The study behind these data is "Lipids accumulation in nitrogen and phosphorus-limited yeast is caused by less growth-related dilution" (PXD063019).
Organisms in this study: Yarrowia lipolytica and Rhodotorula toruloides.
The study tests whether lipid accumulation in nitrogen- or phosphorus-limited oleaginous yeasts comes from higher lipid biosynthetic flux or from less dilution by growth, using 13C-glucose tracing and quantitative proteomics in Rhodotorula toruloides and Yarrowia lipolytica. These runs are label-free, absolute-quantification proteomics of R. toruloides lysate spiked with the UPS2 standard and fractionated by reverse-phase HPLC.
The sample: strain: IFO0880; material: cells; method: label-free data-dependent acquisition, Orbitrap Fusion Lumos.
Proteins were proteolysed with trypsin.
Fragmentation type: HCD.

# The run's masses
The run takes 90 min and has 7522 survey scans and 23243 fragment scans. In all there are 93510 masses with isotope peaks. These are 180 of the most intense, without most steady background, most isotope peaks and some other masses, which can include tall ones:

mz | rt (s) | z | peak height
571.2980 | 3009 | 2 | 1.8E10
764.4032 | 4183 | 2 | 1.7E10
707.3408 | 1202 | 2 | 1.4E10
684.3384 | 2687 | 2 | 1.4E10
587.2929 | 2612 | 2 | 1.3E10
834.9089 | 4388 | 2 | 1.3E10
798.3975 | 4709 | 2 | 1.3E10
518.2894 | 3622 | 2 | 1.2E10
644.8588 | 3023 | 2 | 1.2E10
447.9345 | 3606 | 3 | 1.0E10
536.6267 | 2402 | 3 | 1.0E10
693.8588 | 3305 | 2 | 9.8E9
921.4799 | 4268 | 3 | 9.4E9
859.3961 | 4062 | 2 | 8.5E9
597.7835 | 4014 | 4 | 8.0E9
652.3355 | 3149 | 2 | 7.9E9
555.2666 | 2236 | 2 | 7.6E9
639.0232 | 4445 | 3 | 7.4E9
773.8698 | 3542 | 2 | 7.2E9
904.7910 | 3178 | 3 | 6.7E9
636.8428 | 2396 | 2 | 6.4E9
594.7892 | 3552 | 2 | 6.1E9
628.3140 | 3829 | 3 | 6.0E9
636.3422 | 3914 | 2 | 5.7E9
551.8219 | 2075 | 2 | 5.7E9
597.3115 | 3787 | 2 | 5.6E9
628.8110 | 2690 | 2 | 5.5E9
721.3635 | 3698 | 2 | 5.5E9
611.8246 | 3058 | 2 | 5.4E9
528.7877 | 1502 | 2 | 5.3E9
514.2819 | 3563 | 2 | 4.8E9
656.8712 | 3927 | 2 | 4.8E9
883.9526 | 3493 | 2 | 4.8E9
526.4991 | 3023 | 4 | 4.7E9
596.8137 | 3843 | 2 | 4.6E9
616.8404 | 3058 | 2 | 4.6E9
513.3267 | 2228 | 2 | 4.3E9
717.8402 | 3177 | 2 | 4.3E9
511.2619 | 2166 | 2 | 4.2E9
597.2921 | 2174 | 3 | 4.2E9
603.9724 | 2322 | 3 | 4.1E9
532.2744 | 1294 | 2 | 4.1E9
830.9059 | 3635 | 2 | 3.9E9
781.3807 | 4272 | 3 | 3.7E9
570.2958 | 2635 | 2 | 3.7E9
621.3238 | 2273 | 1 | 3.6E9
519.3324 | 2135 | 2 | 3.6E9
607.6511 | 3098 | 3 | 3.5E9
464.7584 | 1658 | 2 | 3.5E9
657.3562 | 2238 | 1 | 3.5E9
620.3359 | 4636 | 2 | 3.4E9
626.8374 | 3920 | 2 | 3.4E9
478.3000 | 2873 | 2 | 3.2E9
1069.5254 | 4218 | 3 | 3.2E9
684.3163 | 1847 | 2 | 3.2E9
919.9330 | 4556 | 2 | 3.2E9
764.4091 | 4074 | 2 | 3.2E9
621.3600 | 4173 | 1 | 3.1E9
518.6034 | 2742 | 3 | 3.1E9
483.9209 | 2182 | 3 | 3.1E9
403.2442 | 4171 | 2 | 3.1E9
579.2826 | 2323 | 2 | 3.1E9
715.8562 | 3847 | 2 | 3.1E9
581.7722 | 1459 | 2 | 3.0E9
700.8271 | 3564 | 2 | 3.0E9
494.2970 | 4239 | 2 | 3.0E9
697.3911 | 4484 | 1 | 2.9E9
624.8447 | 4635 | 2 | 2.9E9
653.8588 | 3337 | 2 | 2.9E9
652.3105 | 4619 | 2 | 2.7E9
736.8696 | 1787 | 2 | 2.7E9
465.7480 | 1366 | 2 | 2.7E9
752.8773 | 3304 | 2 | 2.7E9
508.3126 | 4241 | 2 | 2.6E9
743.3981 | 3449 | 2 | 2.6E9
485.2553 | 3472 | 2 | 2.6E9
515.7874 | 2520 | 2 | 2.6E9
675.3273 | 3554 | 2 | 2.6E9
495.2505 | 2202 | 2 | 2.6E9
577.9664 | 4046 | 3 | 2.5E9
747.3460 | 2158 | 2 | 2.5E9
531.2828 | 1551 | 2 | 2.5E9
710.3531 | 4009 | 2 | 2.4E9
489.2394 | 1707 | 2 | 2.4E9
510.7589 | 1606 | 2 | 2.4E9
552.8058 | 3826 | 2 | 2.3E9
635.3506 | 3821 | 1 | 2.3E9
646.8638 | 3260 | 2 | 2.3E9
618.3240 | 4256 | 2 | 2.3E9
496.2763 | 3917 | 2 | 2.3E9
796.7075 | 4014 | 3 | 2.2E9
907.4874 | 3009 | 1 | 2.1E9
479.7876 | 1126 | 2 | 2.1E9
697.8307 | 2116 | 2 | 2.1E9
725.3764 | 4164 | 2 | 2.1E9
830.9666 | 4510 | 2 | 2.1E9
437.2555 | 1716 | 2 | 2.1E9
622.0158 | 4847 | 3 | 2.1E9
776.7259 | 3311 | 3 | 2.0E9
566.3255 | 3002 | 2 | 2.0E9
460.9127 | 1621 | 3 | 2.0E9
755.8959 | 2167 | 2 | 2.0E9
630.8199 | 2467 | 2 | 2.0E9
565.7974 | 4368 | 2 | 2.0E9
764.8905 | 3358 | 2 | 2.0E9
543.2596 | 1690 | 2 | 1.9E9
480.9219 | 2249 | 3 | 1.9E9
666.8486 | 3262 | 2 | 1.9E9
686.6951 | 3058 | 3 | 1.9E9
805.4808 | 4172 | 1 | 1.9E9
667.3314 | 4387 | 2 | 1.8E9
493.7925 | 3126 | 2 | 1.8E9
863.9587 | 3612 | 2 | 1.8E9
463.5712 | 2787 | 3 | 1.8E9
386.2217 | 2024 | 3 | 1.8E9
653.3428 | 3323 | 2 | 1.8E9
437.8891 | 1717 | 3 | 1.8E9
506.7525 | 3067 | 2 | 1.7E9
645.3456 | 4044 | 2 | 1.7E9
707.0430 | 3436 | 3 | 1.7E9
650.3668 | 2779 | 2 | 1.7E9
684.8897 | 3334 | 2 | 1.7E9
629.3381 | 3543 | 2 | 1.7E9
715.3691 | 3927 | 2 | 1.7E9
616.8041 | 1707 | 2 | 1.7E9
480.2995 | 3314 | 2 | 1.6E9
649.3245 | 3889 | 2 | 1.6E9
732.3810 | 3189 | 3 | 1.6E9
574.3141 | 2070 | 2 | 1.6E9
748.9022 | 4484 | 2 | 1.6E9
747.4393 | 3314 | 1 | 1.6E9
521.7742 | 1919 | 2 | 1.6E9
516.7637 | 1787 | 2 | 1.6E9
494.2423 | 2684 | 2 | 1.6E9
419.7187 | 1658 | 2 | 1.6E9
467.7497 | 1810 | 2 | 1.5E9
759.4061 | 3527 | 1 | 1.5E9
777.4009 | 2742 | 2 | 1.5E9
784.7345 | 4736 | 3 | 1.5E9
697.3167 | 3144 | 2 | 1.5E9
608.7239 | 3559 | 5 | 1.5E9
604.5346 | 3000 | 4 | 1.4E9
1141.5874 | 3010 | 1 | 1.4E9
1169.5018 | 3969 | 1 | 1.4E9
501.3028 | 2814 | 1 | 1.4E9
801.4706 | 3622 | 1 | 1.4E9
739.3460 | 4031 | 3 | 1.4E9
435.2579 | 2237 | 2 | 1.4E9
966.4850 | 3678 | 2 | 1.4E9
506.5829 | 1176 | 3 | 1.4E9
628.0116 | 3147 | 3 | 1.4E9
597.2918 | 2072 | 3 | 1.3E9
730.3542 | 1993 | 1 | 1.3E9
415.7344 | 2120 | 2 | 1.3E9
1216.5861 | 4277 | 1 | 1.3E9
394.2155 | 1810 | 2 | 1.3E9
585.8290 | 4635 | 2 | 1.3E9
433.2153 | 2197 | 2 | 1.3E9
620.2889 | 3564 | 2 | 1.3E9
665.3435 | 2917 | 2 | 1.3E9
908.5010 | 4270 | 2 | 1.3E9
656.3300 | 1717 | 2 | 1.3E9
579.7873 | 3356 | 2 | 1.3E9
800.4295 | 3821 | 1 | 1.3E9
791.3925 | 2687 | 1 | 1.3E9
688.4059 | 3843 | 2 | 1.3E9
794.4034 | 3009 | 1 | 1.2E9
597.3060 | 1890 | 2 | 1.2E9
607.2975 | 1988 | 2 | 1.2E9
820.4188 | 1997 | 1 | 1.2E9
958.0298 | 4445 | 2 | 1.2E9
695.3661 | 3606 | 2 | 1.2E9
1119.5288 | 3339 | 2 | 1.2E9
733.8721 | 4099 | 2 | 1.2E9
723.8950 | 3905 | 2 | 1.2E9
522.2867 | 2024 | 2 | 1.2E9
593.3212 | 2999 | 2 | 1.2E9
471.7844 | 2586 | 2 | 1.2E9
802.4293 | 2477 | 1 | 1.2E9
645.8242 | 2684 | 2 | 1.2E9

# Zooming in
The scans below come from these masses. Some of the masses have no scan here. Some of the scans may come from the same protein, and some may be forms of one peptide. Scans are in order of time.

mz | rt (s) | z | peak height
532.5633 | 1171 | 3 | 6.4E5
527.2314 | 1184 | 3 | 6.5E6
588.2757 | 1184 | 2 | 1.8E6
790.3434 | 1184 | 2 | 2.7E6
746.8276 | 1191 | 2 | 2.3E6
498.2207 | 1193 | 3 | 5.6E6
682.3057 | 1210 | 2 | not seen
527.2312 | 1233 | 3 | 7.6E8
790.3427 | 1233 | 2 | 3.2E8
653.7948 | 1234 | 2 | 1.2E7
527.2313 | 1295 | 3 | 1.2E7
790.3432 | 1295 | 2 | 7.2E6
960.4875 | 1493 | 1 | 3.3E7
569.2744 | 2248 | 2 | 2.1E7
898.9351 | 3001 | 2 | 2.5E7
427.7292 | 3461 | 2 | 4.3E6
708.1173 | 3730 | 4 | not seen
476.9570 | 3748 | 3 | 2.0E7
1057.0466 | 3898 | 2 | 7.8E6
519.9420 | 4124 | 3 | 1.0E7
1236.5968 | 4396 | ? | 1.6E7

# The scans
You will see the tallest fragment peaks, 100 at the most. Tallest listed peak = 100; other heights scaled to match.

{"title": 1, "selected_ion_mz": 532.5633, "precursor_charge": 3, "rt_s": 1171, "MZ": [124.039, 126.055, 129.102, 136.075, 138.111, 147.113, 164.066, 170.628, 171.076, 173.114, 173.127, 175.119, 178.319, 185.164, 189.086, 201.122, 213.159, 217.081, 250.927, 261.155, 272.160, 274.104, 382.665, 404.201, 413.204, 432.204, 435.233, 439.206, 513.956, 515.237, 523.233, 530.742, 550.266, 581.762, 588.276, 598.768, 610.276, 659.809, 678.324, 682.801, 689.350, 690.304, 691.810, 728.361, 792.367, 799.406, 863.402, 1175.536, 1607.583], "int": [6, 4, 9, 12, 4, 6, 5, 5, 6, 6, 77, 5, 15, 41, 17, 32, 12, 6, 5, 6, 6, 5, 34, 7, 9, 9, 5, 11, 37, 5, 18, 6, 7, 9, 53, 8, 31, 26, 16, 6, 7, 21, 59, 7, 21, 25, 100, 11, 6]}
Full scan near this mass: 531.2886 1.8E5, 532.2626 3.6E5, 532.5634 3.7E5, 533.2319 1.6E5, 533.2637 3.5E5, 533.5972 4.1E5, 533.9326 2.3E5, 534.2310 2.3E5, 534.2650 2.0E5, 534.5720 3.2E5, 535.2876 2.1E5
Matches:
#1 SEGM(+15.99)PSGHSQSSFNK - 90%
Annotated peaks: y1-H2O at 129.10; y1 at 147.11; a2 at 189.09; b2 at 217.08; y2 at 261.16; b3 at 274.10; y10-H2O++ at 530.74; y11++ at 588.28; y13++ at 690.30; y11 at 1175.54

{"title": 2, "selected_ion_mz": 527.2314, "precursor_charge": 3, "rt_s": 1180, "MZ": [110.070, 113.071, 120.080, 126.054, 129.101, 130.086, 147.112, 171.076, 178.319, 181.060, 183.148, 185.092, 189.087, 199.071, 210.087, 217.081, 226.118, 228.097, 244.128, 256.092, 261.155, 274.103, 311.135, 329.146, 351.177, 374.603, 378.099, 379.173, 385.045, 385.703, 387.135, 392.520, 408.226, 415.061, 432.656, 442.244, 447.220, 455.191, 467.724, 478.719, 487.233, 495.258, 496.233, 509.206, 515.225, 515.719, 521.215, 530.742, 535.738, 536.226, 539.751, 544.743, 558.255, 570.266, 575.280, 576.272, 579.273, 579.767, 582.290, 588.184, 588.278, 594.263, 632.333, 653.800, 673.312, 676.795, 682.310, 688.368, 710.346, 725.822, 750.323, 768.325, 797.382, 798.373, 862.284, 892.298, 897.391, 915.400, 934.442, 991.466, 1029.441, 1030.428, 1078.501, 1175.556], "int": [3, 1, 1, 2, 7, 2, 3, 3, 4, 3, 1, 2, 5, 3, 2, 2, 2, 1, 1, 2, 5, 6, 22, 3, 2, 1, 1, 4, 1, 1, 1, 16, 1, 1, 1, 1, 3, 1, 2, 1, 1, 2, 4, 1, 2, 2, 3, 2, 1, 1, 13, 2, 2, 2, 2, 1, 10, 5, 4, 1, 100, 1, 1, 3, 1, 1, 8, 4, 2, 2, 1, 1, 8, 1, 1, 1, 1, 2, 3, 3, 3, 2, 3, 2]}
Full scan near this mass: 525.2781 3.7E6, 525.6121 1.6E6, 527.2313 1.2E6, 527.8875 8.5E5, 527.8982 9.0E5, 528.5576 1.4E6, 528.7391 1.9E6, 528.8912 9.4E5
Relative to scan 1, this peptide measures about 16.00 Da lighter. The peaks in common include scan 1's b2, b3, y1, y2, y11 and y11++. Shifted by that mass, divided by the ion's charge: scan 1's y13++ to 682.31.
Matches:
#1 SEGMPSGHSQSSFNK - 99%
Annotated peaks: H immonium at 110.07; F immonium at 120.08; y1-H2O at 129.10; y1-NH3 at 130.09; y1 at 147.11; internal PS at 185.09; a2 at 189.09; b2-H2O at 199.07; b2 at 217.08; y2-NH3 at 244.13; b3-H2O at 256.09; y2 at 261.16; b3 at 274.10; internal PSGH at 379.17; b4-H2O at 387.14; y3 at 408.23; y8++ at 467.72; y9-H2O++ at 487.23; y4 at 495.26; y9++ at 496.23; y10-H2O++ at 530.74; y10++ at 539.75; y11-H2O++ at 579.27; y11-NH3++ at 579.77; y5 at 582.29; y11++ at 588.28; internal PSGHSQ at 594.26; y12++ at 653.80; y13-H2O++ at 673.31; y13++ at 682.31; y6 at 710.35; y7 at 797.38; y8 at 934.44; y9 at 991.47; y10 at 1078.50; y11 at 1175.56

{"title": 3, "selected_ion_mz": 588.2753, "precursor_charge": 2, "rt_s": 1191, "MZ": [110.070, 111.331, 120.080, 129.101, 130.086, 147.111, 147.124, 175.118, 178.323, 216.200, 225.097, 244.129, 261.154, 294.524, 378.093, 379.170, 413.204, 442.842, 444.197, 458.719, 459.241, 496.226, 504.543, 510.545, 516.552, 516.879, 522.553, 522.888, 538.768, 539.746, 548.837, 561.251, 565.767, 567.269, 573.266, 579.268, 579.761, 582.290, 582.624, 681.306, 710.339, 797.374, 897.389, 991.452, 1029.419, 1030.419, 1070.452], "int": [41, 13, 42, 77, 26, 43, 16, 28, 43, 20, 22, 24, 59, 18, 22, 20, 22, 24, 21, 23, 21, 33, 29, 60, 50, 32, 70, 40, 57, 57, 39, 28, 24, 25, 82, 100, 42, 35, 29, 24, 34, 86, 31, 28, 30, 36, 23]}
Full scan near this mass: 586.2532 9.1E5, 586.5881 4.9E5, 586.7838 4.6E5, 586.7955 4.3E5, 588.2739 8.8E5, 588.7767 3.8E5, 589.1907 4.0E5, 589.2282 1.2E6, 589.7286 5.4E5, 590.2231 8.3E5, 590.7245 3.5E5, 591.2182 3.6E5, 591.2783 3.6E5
Against scan 2, the neutral mass is about 404.14 Da lighter. Recurring here: scan 2's y1, y2, y5, y6, y7, y9, y9++ and y10++.
Matches:
#1 PSGHSQSSFNK - 99%
Annotated peaks: H immonium at 110.07; F immonium at 120.08; y1-H2O at 129.10; y1-NH3 at 130.09; y1 at 147.11; internal HS at 225.10; y2-NH3 at 244.13; y2 at 261.15; b4 at 379.17; y8-H2O++ at 458.72; y9++ at 496.23; y10++ at 539.75; p-H2O++ at 579.27; p-NH3++ at 579.76; y5 at 582.29; y6 at 710.34; y7 at 797.37; b9-H2O at 897.39; y9 at 991.45; b10 at 1029.42; b10 M+1 at 1030.42

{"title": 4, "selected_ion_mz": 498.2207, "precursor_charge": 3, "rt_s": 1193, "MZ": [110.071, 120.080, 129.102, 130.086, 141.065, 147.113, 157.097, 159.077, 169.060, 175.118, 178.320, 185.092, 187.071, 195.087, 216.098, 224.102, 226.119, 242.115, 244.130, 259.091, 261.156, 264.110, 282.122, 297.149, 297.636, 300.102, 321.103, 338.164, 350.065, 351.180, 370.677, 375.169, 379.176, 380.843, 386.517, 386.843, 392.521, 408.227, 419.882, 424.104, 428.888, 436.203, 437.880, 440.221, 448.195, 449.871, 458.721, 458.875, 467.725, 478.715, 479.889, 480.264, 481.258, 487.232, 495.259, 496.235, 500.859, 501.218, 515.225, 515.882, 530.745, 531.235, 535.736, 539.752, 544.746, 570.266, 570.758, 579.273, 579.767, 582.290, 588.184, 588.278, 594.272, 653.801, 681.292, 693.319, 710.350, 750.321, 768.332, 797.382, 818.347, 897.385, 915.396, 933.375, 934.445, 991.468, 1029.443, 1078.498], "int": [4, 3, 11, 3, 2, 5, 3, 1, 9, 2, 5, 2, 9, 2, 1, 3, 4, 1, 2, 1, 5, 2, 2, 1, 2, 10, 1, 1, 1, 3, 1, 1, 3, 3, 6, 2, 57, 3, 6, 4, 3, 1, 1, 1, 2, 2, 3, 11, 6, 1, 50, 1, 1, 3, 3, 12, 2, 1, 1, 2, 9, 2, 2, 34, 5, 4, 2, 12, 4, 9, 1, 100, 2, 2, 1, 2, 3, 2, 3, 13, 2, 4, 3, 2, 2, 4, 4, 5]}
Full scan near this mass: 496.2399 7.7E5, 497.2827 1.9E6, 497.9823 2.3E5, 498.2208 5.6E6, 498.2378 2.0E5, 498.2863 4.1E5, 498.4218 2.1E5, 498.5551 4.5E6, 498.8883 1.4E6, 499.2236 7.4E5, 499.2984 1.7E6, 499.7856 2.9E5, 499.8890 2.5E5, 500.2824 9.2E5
Against scan 2, this peptide measures about 87.03 Da lighter. Recurring here: scan 2's y8, y8++, y9, y9++, y10, y10++, y11++ and y12++. Moved by the same mass: scan 2's b3 to 187.07 (b2 here).
Matches:
#1 EGMPSGHSQSSFNK - 99%
Annotated peaks: H immonium at 110.07; F immonium at 120.08; y1-H2O at 129.10; y1-NH3 at 130.09; y1 at 147.11; internal PS-CO at 157.10; a2 at 159.08; b2-H2O at 169.06; internal PS at 185.09; b2 at 187.07; internal GH at 195.09; internal SQ at 216.10; internal PSG-H2O at 224.10; internal PSG at 242.12; y2-NH3 at 244.13; y2 at 261.16; internal SGH-H2O at 264.11; internal SGH at 282.12; b3-H2O at 300.10; internal PSGH at 379.18; y11+++ at 392.52; y3 at 408.23; y12+++ at 436.20; y8-H2O++ at 458.72; y8++ at 467.73; y9-H2O++ at 487.23; y4 at 495.26; y9++ at 496.24; y10-H2O++ at 530.75; y10-NH3++ at 531.24; y10++ at 539.75; y11-H2O++ at 579.27; y11-NH3++ at 579.77; y5 at 582.29; y11++ at 588.28; y12++ at 653.80; y6-NH3 at 693.32; y6 at 710.35; y7 at 797.38; y8 at 934.45; y9 at 991.47; y10 at 1078.50

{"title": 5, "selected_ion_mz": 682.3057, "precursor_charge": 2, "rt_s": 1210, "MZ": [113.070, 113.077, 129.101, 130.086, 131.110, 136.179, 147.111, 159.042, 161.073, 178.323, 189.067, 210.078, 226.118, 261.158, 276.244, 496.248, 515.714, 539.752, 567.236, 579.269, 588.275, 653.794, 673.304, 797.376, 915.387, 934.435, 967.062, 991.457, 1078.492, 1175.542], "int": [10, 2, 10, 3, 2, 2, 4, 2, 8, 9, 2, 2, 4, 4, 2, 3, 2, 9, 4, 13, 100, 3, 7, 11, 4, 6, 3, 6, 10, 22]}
Compared with scan 4, this peptide measures about 129.04 Da lighter. Shared peaks include scan 4's y2, y7, y8, y9, y10, y10++, y11++ and y12++.
Matches:
#1 GMPSGHSQSSFNK - 99%
Annotated peaks: y1-H2O at 129.10; y1-NH3 at 130.09; y1 at 147.11; a2 at 161.07; b2 at 189.07; y2 at 261.16; y10++ at 539.75; b6 at 567.24; y11-H2O++ at 579.27; y11++ at 588.28; y12++ at 653.79; p-H2O++ at 673.30; y7 at 797.38; y8 at 934.44; y9 at 991.46; y10 at 1078.49; y11 at 1175.54

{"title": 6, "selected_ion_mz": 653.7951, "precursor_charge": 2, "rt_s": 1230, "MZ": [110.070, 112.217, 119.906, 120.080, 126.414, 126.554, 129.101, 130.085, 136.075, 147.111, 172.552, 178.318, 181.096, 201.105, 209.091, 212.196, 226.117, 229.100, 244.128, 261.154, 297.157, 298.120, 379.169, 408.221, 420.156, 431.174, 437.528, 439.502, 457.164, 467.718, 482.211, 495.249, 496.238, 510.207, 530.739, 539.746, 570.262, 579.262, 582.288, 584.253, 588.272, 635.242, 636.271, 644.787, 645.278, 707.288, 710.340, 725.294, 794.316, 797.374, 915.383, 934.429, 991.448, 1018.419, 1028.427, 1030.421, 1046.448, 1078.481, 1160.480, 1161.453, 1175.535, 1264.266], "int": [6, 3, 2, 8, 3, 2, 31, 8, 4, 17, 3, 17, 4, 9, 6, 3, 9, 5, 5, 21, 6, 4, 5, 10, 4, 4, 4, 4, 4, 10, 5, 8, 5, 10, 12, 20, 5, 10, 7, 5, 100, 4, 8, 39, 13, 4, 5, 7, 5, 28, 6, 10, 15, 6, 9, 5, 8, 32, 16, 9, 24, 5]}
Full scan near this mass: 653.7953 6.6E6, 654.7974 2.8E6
Against scan 5, the neutral mass is about 57.02 Da lighter. Shared peaks include that scan's y2, y7, y8, y9, y10, y10++, y11 and y11++. Shifted by that mass: that scan's b6 to 510.21 (b5 here).
Matches:
#1 MPSGHSQSSFNK - 99%
Annotated peaks: H immonium at 110.07; F immonium at 120.08; y1-H2O at 129.10; y1-NH3 at 130.09; y1 at 147.11; a2 at 201.11; b2 at 229.10; y2-NH3 at 244.13; y2 at 261.15; b3-H2O at 298.12; internal PSGH at 379.17; y3 at 408.22; y8++ at 467.72; a5 at 482.21; y4 at 495.25; y9++ at 496.24; b5 at 510.21; y10-H2O++ at 530.74; y10++ at 539.75; y11-H2O++ at 579.26; y5 at 582.29; y11++ at 588.27; p-H2O++ at 644.79; p-NH3++ at 645.28; b7-H2O at 707.29; y6 at 710.34; b7 at 725.29; b8-H2O at 794.32; y7 at 797.37; y8 at 934.43; y9 at 991.45; b10-H2O at 1028.43; y10 at 1078.48; b11 at 1160.48; y11 at 1175.54

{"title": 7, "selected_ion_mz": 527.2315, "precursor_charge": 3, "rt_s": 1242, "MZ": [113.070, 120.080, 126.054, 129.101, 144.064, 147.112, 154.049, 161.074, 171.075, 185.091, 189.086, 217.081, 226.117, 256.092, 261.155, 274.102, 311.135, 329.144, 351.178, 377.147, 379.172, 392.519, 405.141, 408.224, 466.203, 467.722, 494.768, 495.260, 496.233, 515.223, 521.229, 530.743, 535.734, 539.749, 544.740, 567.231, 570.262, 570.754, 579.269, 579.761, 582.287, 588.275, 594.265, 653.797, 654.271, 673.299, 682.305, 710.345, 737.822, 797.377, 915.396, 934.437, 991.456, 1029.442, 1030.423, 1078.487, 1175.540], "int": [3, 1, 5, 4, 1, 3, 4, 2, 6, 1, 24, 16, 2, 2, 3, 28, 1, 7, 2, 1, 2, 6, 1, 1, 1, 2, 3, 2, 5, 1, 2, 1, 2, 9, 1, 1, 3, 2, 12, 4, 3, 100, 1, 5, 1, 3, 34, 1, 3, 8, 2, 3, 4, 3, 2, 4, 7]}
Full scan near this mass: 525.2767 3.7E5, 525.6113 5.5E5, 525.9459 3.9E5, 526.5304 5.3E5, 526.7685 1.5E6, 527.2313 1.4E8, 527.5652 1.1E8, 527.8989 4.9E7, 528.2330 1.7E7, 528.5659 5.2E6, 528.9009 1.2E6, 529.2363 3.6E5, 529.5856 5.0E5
The same precursor as scan 2. The peaks in common include that scan's y9, y9++, y10, y10++, y11, y11++, y12++ and y13++.
Matches:
#1 SEGMPSGHSQSSFNK - 99%
Annotated peaks: F immonium at 120.08; y1-H2O at 129.10; y1 at 147.11; internal PS at 185.09; a2 at 189.09; b2 at 217.08; b3-H2O at 256.09; y2 at 261.16; b3 at 274.10; a4 at 377.15; internal PSGH at 379.17; b4 at 405.14; y3 at 408.22; internal PSGHS at 466.20; y8++ at 467.72; y4 at 495.26; y9++ at 496.23; p-H2O+++ at 521.23; y10-H2O++ at 530.74; y10++ at 539.75; y11-H2O++ at 579.27; y11-NH3++ at 579.76; y5 at 582.29; y11++ at 588.28; internal PSGHSQ at 594.27; y12++ at 653.80; y13-H2O++ at 673.30; y13++ at 682.31; y6 at 710.35; y14-H2O++ at 737.82; y7 at 797.38; y8 at 934.44; y9 at 991.46; y10 at 1078.49; y11 at 1175.54

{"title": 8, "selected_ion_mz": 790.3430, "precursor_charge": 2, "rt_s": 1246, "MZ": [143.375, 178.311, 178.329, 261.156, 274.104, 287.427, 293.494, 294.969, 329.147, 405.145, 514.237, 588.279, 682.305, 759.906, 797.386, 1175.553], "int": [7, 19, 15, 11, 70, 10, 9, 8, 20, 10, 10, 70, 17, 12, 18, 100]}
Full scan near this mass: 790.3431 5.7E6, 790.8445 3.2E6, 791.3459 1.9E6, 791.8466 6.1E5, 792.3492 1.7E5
Same neutral mass as scan 2, at another charge. The peaks in common include that scan's b3, y2, y7, y11, y11++ and y13++.
Matches:
#1 SEGMPSGHSQSSFNK - 90%
Annotated peaks: y2 at 261.16; b3 at 274.10; b4 at 405.15; y11++ at 588.28; y13++ at 682.31; y7 at 797.39; y11 at 1175.55

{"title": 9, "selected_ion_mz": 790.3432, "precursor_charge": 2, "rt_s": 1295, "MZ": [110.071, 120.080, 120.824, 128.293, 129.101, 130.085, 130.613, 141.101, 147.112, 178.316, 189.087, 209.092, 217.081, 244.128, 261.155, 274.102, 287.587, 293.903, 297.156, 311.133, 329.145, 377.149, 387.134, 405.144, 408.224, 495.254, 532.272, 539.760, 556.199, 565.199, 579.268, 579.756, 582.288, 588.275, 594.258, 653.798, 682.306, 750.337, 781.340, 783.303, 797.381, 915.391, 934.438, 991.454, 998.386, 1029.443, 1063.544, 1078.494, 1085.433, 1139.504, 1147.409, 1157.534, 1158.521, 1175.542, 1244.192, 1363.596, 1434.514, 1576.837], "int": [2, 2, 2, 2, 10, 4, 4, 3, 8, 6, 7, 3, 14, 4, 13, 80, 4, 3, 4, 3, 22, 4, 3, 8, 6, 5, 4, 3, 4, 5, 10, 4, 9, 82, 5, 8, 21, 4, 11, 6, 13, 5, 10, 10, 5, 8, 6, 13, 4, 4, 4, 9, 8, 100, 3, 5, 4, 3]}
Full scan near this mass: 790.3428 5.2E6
Same precursor as scan 8. The peaks in common include scan 8's b3, b4, y2, y7, y11, y11++ and y13++.
Matches:
#1 SEGMPSGHSQSSFNK - 99%
Annotated peaks: H immonium at 110.07; F immonium at 120.08; y1-H2O at 129.10; y1-NH3 at 130.09; y1 at 147.11; a2 at 189.09; b2 at 217.08; y2-NH3 at 244.13; y2 at 261.16; b3 at 274.10; a4 at 377.15; b4-H2O at 387.13; b4 at 405.14; y3 at 408.22; y4 at 495.25; y10++ at 539.76; y11-H2O++ at 579.27; y11-NH3++ at 579.76; y5 at 582.29; y11++ at 588.28; internal PSGHSQ at 594.26; y12++ at 653.80; y13++ at 682.31; p-H2O++ at 781.34; b8 at 783.30; y7 at 797.38; y8 at 934.44; y9 at 991.45; b10 at 998.39; y10 at 1078.49; b11 at 1085.43; y11-H2O at 1157.53; y11-NH3 at 1158.52; y11 at 1175.54; y13 at 1363.60

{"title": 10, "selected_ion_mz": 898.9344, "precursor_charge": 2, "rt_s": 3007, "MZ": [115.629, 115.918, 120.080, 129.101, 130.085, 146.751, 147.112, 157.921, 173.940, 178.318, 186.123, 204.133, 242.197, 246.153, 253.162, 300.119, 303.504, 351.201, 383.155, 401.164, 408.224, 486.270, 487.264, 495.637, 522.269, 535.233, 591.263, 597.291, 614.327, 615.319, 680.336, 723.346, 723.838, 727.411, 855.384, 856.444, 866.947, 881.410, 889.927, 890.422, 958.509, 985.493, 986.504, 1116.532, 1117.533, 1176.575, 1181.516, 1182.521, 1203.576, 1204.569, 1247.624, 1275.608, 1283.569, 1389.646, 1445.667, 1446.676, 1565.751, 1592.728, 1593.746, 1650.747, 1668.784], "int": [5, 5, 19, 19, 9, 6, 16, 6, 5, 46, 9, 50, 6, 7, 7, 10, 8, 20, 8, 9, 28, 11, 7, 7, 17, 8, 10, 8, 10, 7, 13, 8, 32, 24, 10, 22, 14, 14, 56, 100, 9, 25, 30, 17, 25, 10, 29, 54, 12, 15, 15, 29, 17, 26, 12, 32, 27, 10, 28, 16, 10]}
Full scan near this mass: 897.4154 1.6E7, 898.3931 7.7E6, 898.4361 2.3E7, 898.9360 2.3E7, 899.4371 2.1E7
Matches:
#1 RISEQIEEMSANGFGK as its M+1 isotope - 99%
Annotated peaks: F immonium at 120.08; y1-H2O at 129.10; y1-NH3 at 130.09; y1 at 147.11; y2-H2O at 186.12; y2 at 204.13; a2 at 242.20; b2-NH3 at 253.16; y3 at 351.20; y4 at 408.22; b4 at 486.27; y5 at 522.27; y10++ at 535.23; b5-NH3 at 597.29; b5 at 614.33; y7 at 680.34; b13++ at 723.35; b6 at 727.41; b7 at 856.44; p-NH3++ at 889.93; p-NH3++ M+1 at 890.42; b8 at 985.49; b8 M+1 at 986.50; b9 at 1116.53; b9 M+1 at 1117.53; b10 at 1203.58; b10 M+1 at 1204.57; b13 at 1445.67; b13 M+1 at 1446.68; b14 at 1592.73

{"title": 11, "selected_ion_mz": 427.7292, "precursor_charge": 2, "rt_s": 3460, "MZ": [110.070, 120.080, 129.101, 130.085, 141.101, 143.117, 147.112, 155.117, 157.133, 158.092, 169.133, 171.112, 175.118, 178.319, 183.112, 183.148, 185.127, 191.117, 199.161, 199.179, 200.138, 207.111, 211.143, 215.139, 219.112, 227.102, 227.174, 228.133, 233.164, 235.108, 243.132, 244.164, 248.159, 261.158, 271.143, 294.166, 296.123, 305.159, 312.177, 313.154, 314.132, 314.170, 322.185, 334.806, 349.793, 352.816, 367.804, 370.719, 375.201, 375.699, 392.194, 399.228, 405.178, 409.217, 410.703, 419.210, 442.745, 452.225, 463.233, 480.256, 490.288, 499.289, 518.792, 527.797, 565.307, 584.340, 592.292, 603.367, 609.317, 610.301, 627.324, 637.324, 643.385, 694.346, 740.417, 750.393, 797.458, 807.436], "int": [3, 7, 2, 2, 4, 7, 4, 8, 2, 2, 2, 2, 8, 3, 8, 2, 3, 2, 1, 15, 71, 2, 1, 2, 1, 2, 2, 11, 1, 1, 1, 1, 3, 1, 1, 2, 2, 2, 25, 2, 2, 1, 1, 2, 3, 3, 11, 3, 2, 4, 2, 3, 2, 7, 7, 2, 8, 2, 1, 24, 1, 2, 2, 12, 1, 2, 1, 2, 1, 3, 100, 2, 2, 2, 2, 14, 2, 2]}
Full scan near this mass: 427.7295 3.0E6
Matches:
#1 NIFASFR - 99%
Annotated peaks: F immonium at 120.08; y1-NH3 at 158.09; y1 at 175.12; internal FA-CO at 191.12; a2 at 200.14; internal SF-CO at 207.11; internal FA at 219.11; b2 at 228.13; internal IF-CO at 233.16; internal SF at 235.11; internal IF at 261.16; y2-NH3 at 305.16; y5++ at 314.17; y2 at 322.19; b3 at 375.20; y3-NH3 at 392.19; y3 at 409.22; p-NH3++ at 419.21; y4-NH3 at 463.23; y4 at 480.26; y5-H2O at 609.32; y5-NH3 at 610.30; y5 at 627.32

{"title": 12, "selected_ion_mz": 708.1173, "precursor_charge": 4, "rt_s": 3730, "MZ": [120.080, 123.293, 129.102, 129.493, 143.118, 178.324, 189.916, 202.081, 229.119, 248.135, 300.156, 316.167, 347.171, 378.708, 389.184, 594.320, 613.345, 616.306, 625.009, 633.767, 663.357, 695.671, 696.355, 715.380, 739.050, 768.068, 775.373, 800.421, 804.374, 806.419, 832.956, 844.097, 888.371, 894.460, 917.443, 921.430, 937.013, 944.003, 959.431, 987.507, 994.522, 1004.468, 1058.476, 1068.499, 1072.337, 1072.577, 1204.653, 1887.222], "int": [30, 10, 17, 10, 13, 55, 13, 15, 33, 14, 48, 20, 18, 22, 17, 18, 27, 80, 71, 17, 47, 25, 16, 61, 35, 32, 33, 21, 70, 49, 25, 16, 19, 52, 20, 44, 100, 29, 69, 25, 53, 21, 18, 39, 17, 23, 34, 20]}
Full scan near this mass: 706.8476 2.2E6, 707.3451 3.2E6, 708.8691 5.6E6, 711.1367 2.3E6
Matches:
#1 LDALDSAGVDPATGHALPTASIPGDGVRR - 90%
Annotated peaks: b2 at 229.12; b3 at 300.16; y7++ at 378.71; y12++ at 613.35; y19+++ at 625.01; y20+++ at 663.36; y22+++ at 715.38; y23+++ at 739.05; y24+++ at 768.07; y25+++ at 806.42; y26+++ at 844.10; y19++ at 937.01; y20++ at 994.52; y22++ at 1072.58

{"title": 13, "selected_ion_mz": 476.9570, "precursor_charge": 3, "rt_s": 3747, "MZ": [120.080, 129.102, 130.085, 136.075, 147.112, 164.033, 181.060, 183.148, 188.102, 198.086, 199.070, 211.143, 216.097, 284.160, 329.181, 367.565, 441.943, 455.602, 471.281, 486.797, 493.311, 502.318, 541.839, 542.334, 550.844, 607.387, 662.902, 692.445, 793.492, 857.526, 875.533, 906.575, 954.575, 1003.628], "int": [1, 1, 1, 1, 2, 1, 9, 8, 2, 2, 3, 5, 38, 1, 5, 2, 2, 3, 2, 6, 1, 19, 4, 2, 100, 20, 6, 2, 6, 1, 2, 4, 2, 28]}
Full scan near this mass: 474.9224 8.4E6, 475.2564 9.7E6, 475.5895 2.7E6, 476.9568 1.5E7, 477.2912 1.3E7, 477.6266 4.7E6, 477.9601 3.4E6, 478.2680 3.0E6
Matches:
#1 SQLPPLTYRLIK - 99%
Annotated peaks: y1-H2O at 129.10; y1-NH3 at 130.09; Y immonium at 136.08; y1 at 147.11; internal LP-CO at 183.15; a2 at 188.10; b2-H2O at 198.09; b2-NH3 at 199.07; internal LP at 211.14; b2 at 216.10; b3 at 329.18; y9+++ at 367.57; p-NH3+++ at 471.28; y8-H2O++ at 493.31; y8++ at 502.32; y9-H2O++ at 541.84; y9-NH3++ at 542.33; y9++ at 550.84; y10++ at 607.39; y11-NH3++ at 662.90; y5 at 692.45; y6 at 793.49; y7 at 906.58; y8 at 1003.63

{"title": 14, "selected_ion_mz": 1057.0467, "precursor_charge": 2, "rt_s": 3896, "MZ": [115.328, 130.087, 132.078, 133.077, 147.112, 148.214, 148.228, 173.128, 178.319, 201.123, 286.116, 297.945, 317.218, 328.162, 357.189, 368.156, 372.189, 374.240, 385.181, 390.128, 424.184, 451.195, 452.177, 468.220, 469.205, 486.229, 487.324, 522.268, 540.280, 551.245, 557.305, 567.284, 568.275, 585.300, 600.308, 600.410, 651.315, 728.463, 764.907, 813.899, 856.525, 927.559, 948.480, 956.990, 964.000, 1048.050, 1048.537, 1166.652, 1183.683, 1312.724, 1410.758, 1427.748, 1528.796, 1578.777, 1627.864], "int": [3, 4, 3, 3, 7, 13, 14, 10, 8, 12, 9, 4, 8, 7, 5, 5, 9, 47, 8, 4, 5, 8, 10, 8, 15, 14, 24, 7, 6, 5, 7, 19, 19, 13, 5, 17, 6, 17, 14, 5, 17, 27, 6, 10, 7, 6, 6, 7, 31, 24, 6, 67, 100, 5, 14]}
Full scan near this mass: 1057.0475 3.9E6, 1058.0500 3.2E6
Matches:
#1 TVGNNVTN(+0.98)EQQAQQLLGGIK - 99%
Annotated peaks: y1-NH3 at 130.09; y1 at 147.11; a2 at 173.13; b2 at 201.12; internal GNN at 286.12; y3 at 317.22; internal NNV at 328.16; b4 at 372.19; y4 at 374.24; internal VGNN at 385.18; b5-H2O at 468.22; b5-NH3 at 469.21; b5 at 486.23; y5 at 487.32; a6 at 557.31; b6-H2O at 567.28; b6-NH3 at 568.28; b6 at 585.30; y6 at 600.41; y7 at 728.46; y14++ at 764.91; y8 at 856.53; y9 at 927.56; y18-NH3++ at 948.48; y18++ at 956.99; p-H2O++ at 1048.05; p-NH3++ at 1048.54; y11-NH3 at 1166.65; y11 at 1183.68; y12 at 1312.72; y13 at 1427.75; y14 at 1528.80; y15 at 1627.86

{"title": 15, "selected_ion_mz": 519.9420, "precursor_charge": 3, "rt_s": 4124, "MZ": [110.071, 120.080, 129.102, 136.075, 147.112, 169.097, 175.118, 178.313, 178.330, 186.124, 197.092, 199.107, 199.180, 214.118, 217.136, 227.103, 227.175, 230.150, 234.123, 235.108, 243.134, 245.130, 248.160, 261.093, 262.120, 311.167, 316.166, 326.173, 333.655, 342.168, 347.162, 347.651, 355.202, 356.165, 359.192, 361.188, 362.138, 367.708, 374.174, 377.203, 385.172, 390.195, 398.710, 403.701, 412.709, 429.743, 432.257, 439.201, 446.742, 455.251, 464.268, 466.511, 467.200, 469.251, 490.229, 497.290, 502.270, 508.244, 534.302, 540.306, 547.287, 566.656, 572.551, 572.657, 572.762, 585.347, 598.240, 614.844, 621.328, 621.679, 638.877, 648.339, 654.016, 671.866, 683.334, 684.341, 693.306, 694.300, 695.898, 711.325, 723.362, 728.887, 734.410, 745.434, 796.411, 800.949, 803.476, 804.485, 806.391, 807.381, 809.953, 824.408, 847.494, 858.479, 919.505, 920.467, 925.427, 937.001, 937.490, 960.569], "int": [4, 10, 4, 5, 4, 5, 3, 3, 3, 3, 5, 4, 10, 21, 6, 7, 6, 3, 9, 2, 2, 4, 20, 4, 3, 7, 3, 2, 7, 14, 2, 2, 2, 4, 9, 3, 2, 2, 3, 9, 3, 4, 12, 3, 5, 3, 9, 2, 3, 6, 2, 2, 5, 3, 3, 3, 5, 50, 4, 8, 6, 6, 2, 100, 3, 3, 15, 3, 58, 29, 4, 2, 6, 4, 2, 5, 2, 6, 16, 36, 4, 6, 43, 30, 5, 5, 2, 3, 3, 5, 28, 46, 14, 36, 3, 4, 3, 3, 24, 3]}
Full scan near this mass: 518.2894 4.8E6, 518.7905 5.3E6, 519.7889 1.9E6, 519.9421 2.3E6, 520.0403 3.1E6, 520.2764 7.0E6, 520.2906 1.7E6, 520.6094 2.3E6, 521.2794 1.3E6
Matches:
#1 TNNHMLLLIMETK - 99%
Annotated peaks: H immonium at 110.07; y1-H2O at 129.10; y1 at 147.11; internal LL-CO at 199.18; internal ML-CO at 217.14; internal LL at 227.18; y2-H2O at 230.15; internal ML at 245.13; y2 at 248.16; y5++ at 311.17; b6-H2O++ at 347.16; b6-NH3++ at 347.65; b6++ at 356.17; y3-H2O at 359.19; internal MET at 362.14; y6++ at 367.71; internal IME at 374.17; y3 at 377.20; b7-H2O++ at 403.70; b7++ at 412.71; a4 at 439.20; b4 at 467.20; b8++ at 469.25; y4-H2O at 490.23; y4 at 508.24; b5 at 598.24; y10++ at 614.84; y5 at 621.33; y11++ at 671.87; a6 at 683.33; b6-NH3 at 694.30; b6 at 711.33; y12++ at 728.89; y6 at 734.41; a7 at 796.41; b7-H2O at 806.39; b7-NH3 at 807.38; b7 at 824.41; y7 at 847.49; b8-NH3 at 920.47; b8 at 937.49

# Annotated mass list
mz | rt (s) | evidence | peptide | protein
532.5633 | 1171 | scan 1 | SEGM(+15.99)PSGHSQSSFNK | von Willebrand factor, type A domain containing protein (A0A511KMA4)
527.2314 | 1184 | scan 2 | SEGMPSGHSQSSFNK | von Willebrand factor, type A domain containing protein (A0A511KMA4)
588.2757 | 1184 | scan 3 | PSGHSQSSFNK | von Willebrand factor, type A domain containing protein (A0A511KMA4)
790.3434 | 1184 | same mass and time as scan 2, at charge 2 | SEGMPSGHSQSSFNK | von Willebrand factor, type A domain containing protein (A0A511KMA4)
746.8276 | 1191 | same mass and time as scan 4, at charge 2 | EGMPSGHSQSSFNK | von Willebrand factor, type A domain containing protein (A0A511KMA4)
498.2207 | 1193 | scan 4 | EGMPSGHSQSSFNK | von Willebrand factor, type A domain containing protein (A0A511KMA4)
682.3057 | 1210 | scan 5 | GMPSGHSQSSFNK | von Willebrand factor, type A domain containing protein (A0A511KMA4)
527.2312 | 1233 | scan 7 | SEGMPSGHSQSSFNK | von Willebrand factor, type A domain containing protein (A0A511KMA4)
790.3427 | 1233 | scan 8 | SEGMPSGHSQSSFNK | von Willebrand factor, type A domain containing protein (A0A511KMA4)
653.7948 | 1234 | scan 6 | MPSGHSQSSFNK | von Willebrand factor, type A domain containing protein (A0A511KMA4)
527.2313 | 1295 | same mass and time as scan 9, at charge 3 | SEGMPSGHSQSSFNK | von Willebrand factor, type A domain containing protein (A0A511KMA4)
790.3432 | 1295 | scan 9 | SEGMPSGHSQSSFNK | von Willebrand factor, type A domain containing protein (A0A511KMA4)
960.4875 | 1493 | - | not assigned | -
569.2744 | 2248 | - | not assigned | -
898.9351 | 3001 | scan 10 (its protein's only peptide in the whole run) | RISEQIEEMSANGFGK as its M+1 isotope | Nucleolar protein 9 (A0A0K3CAQ7) (rests on one peptide)
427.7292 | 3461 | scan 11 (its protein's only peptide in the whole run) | NIFASFR | RHTO0S02e07426g1_1 (A0A061AGY7) (rests on one peptide)
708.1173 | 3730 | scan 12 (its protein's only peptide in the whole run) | LDALDSAGVDPATGHALPTASIPGDGVRR | Nucleolar protein 9 (A0A0K3CAQ7) (rests on one peptide)
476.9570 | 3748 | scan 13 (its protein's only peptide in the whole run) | SQLPPLTYRLIK | RHTO0S05e06942g1_1 (A0A061AU94) (rests on one peptide)
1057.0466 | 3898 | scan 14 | TVGNNVTN(+0.98)EQQAQQLLGGIK | von Willebrand factor, type A domain containing protein (A0A511KMA4)
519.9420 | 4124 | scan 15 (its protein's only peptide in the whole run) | TNNHMLLLIMETK | non-specific serine/threonine protein kinase (A0A061B6L4) (rests on one peptide)
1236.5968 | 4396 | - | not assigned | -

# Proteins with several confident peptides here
- Scans 1, 2, 3, 4, 5, 6, 7, 8, 9 and 14: 6 peptides of von Willebrand factor, type A domain containing protein (Rt10032_c15g5517, A0A511KMA4). These scans cover residues 33-47 and 385-404 of its 556 residues.
- Scans 10 and 12: 2 peptides of Nucleolar protein 9 (FGENESH: predicted gene_3.44, A0A0K3CAQ7). These scans cover residues 81-96 and 333-361 of its 807 residues.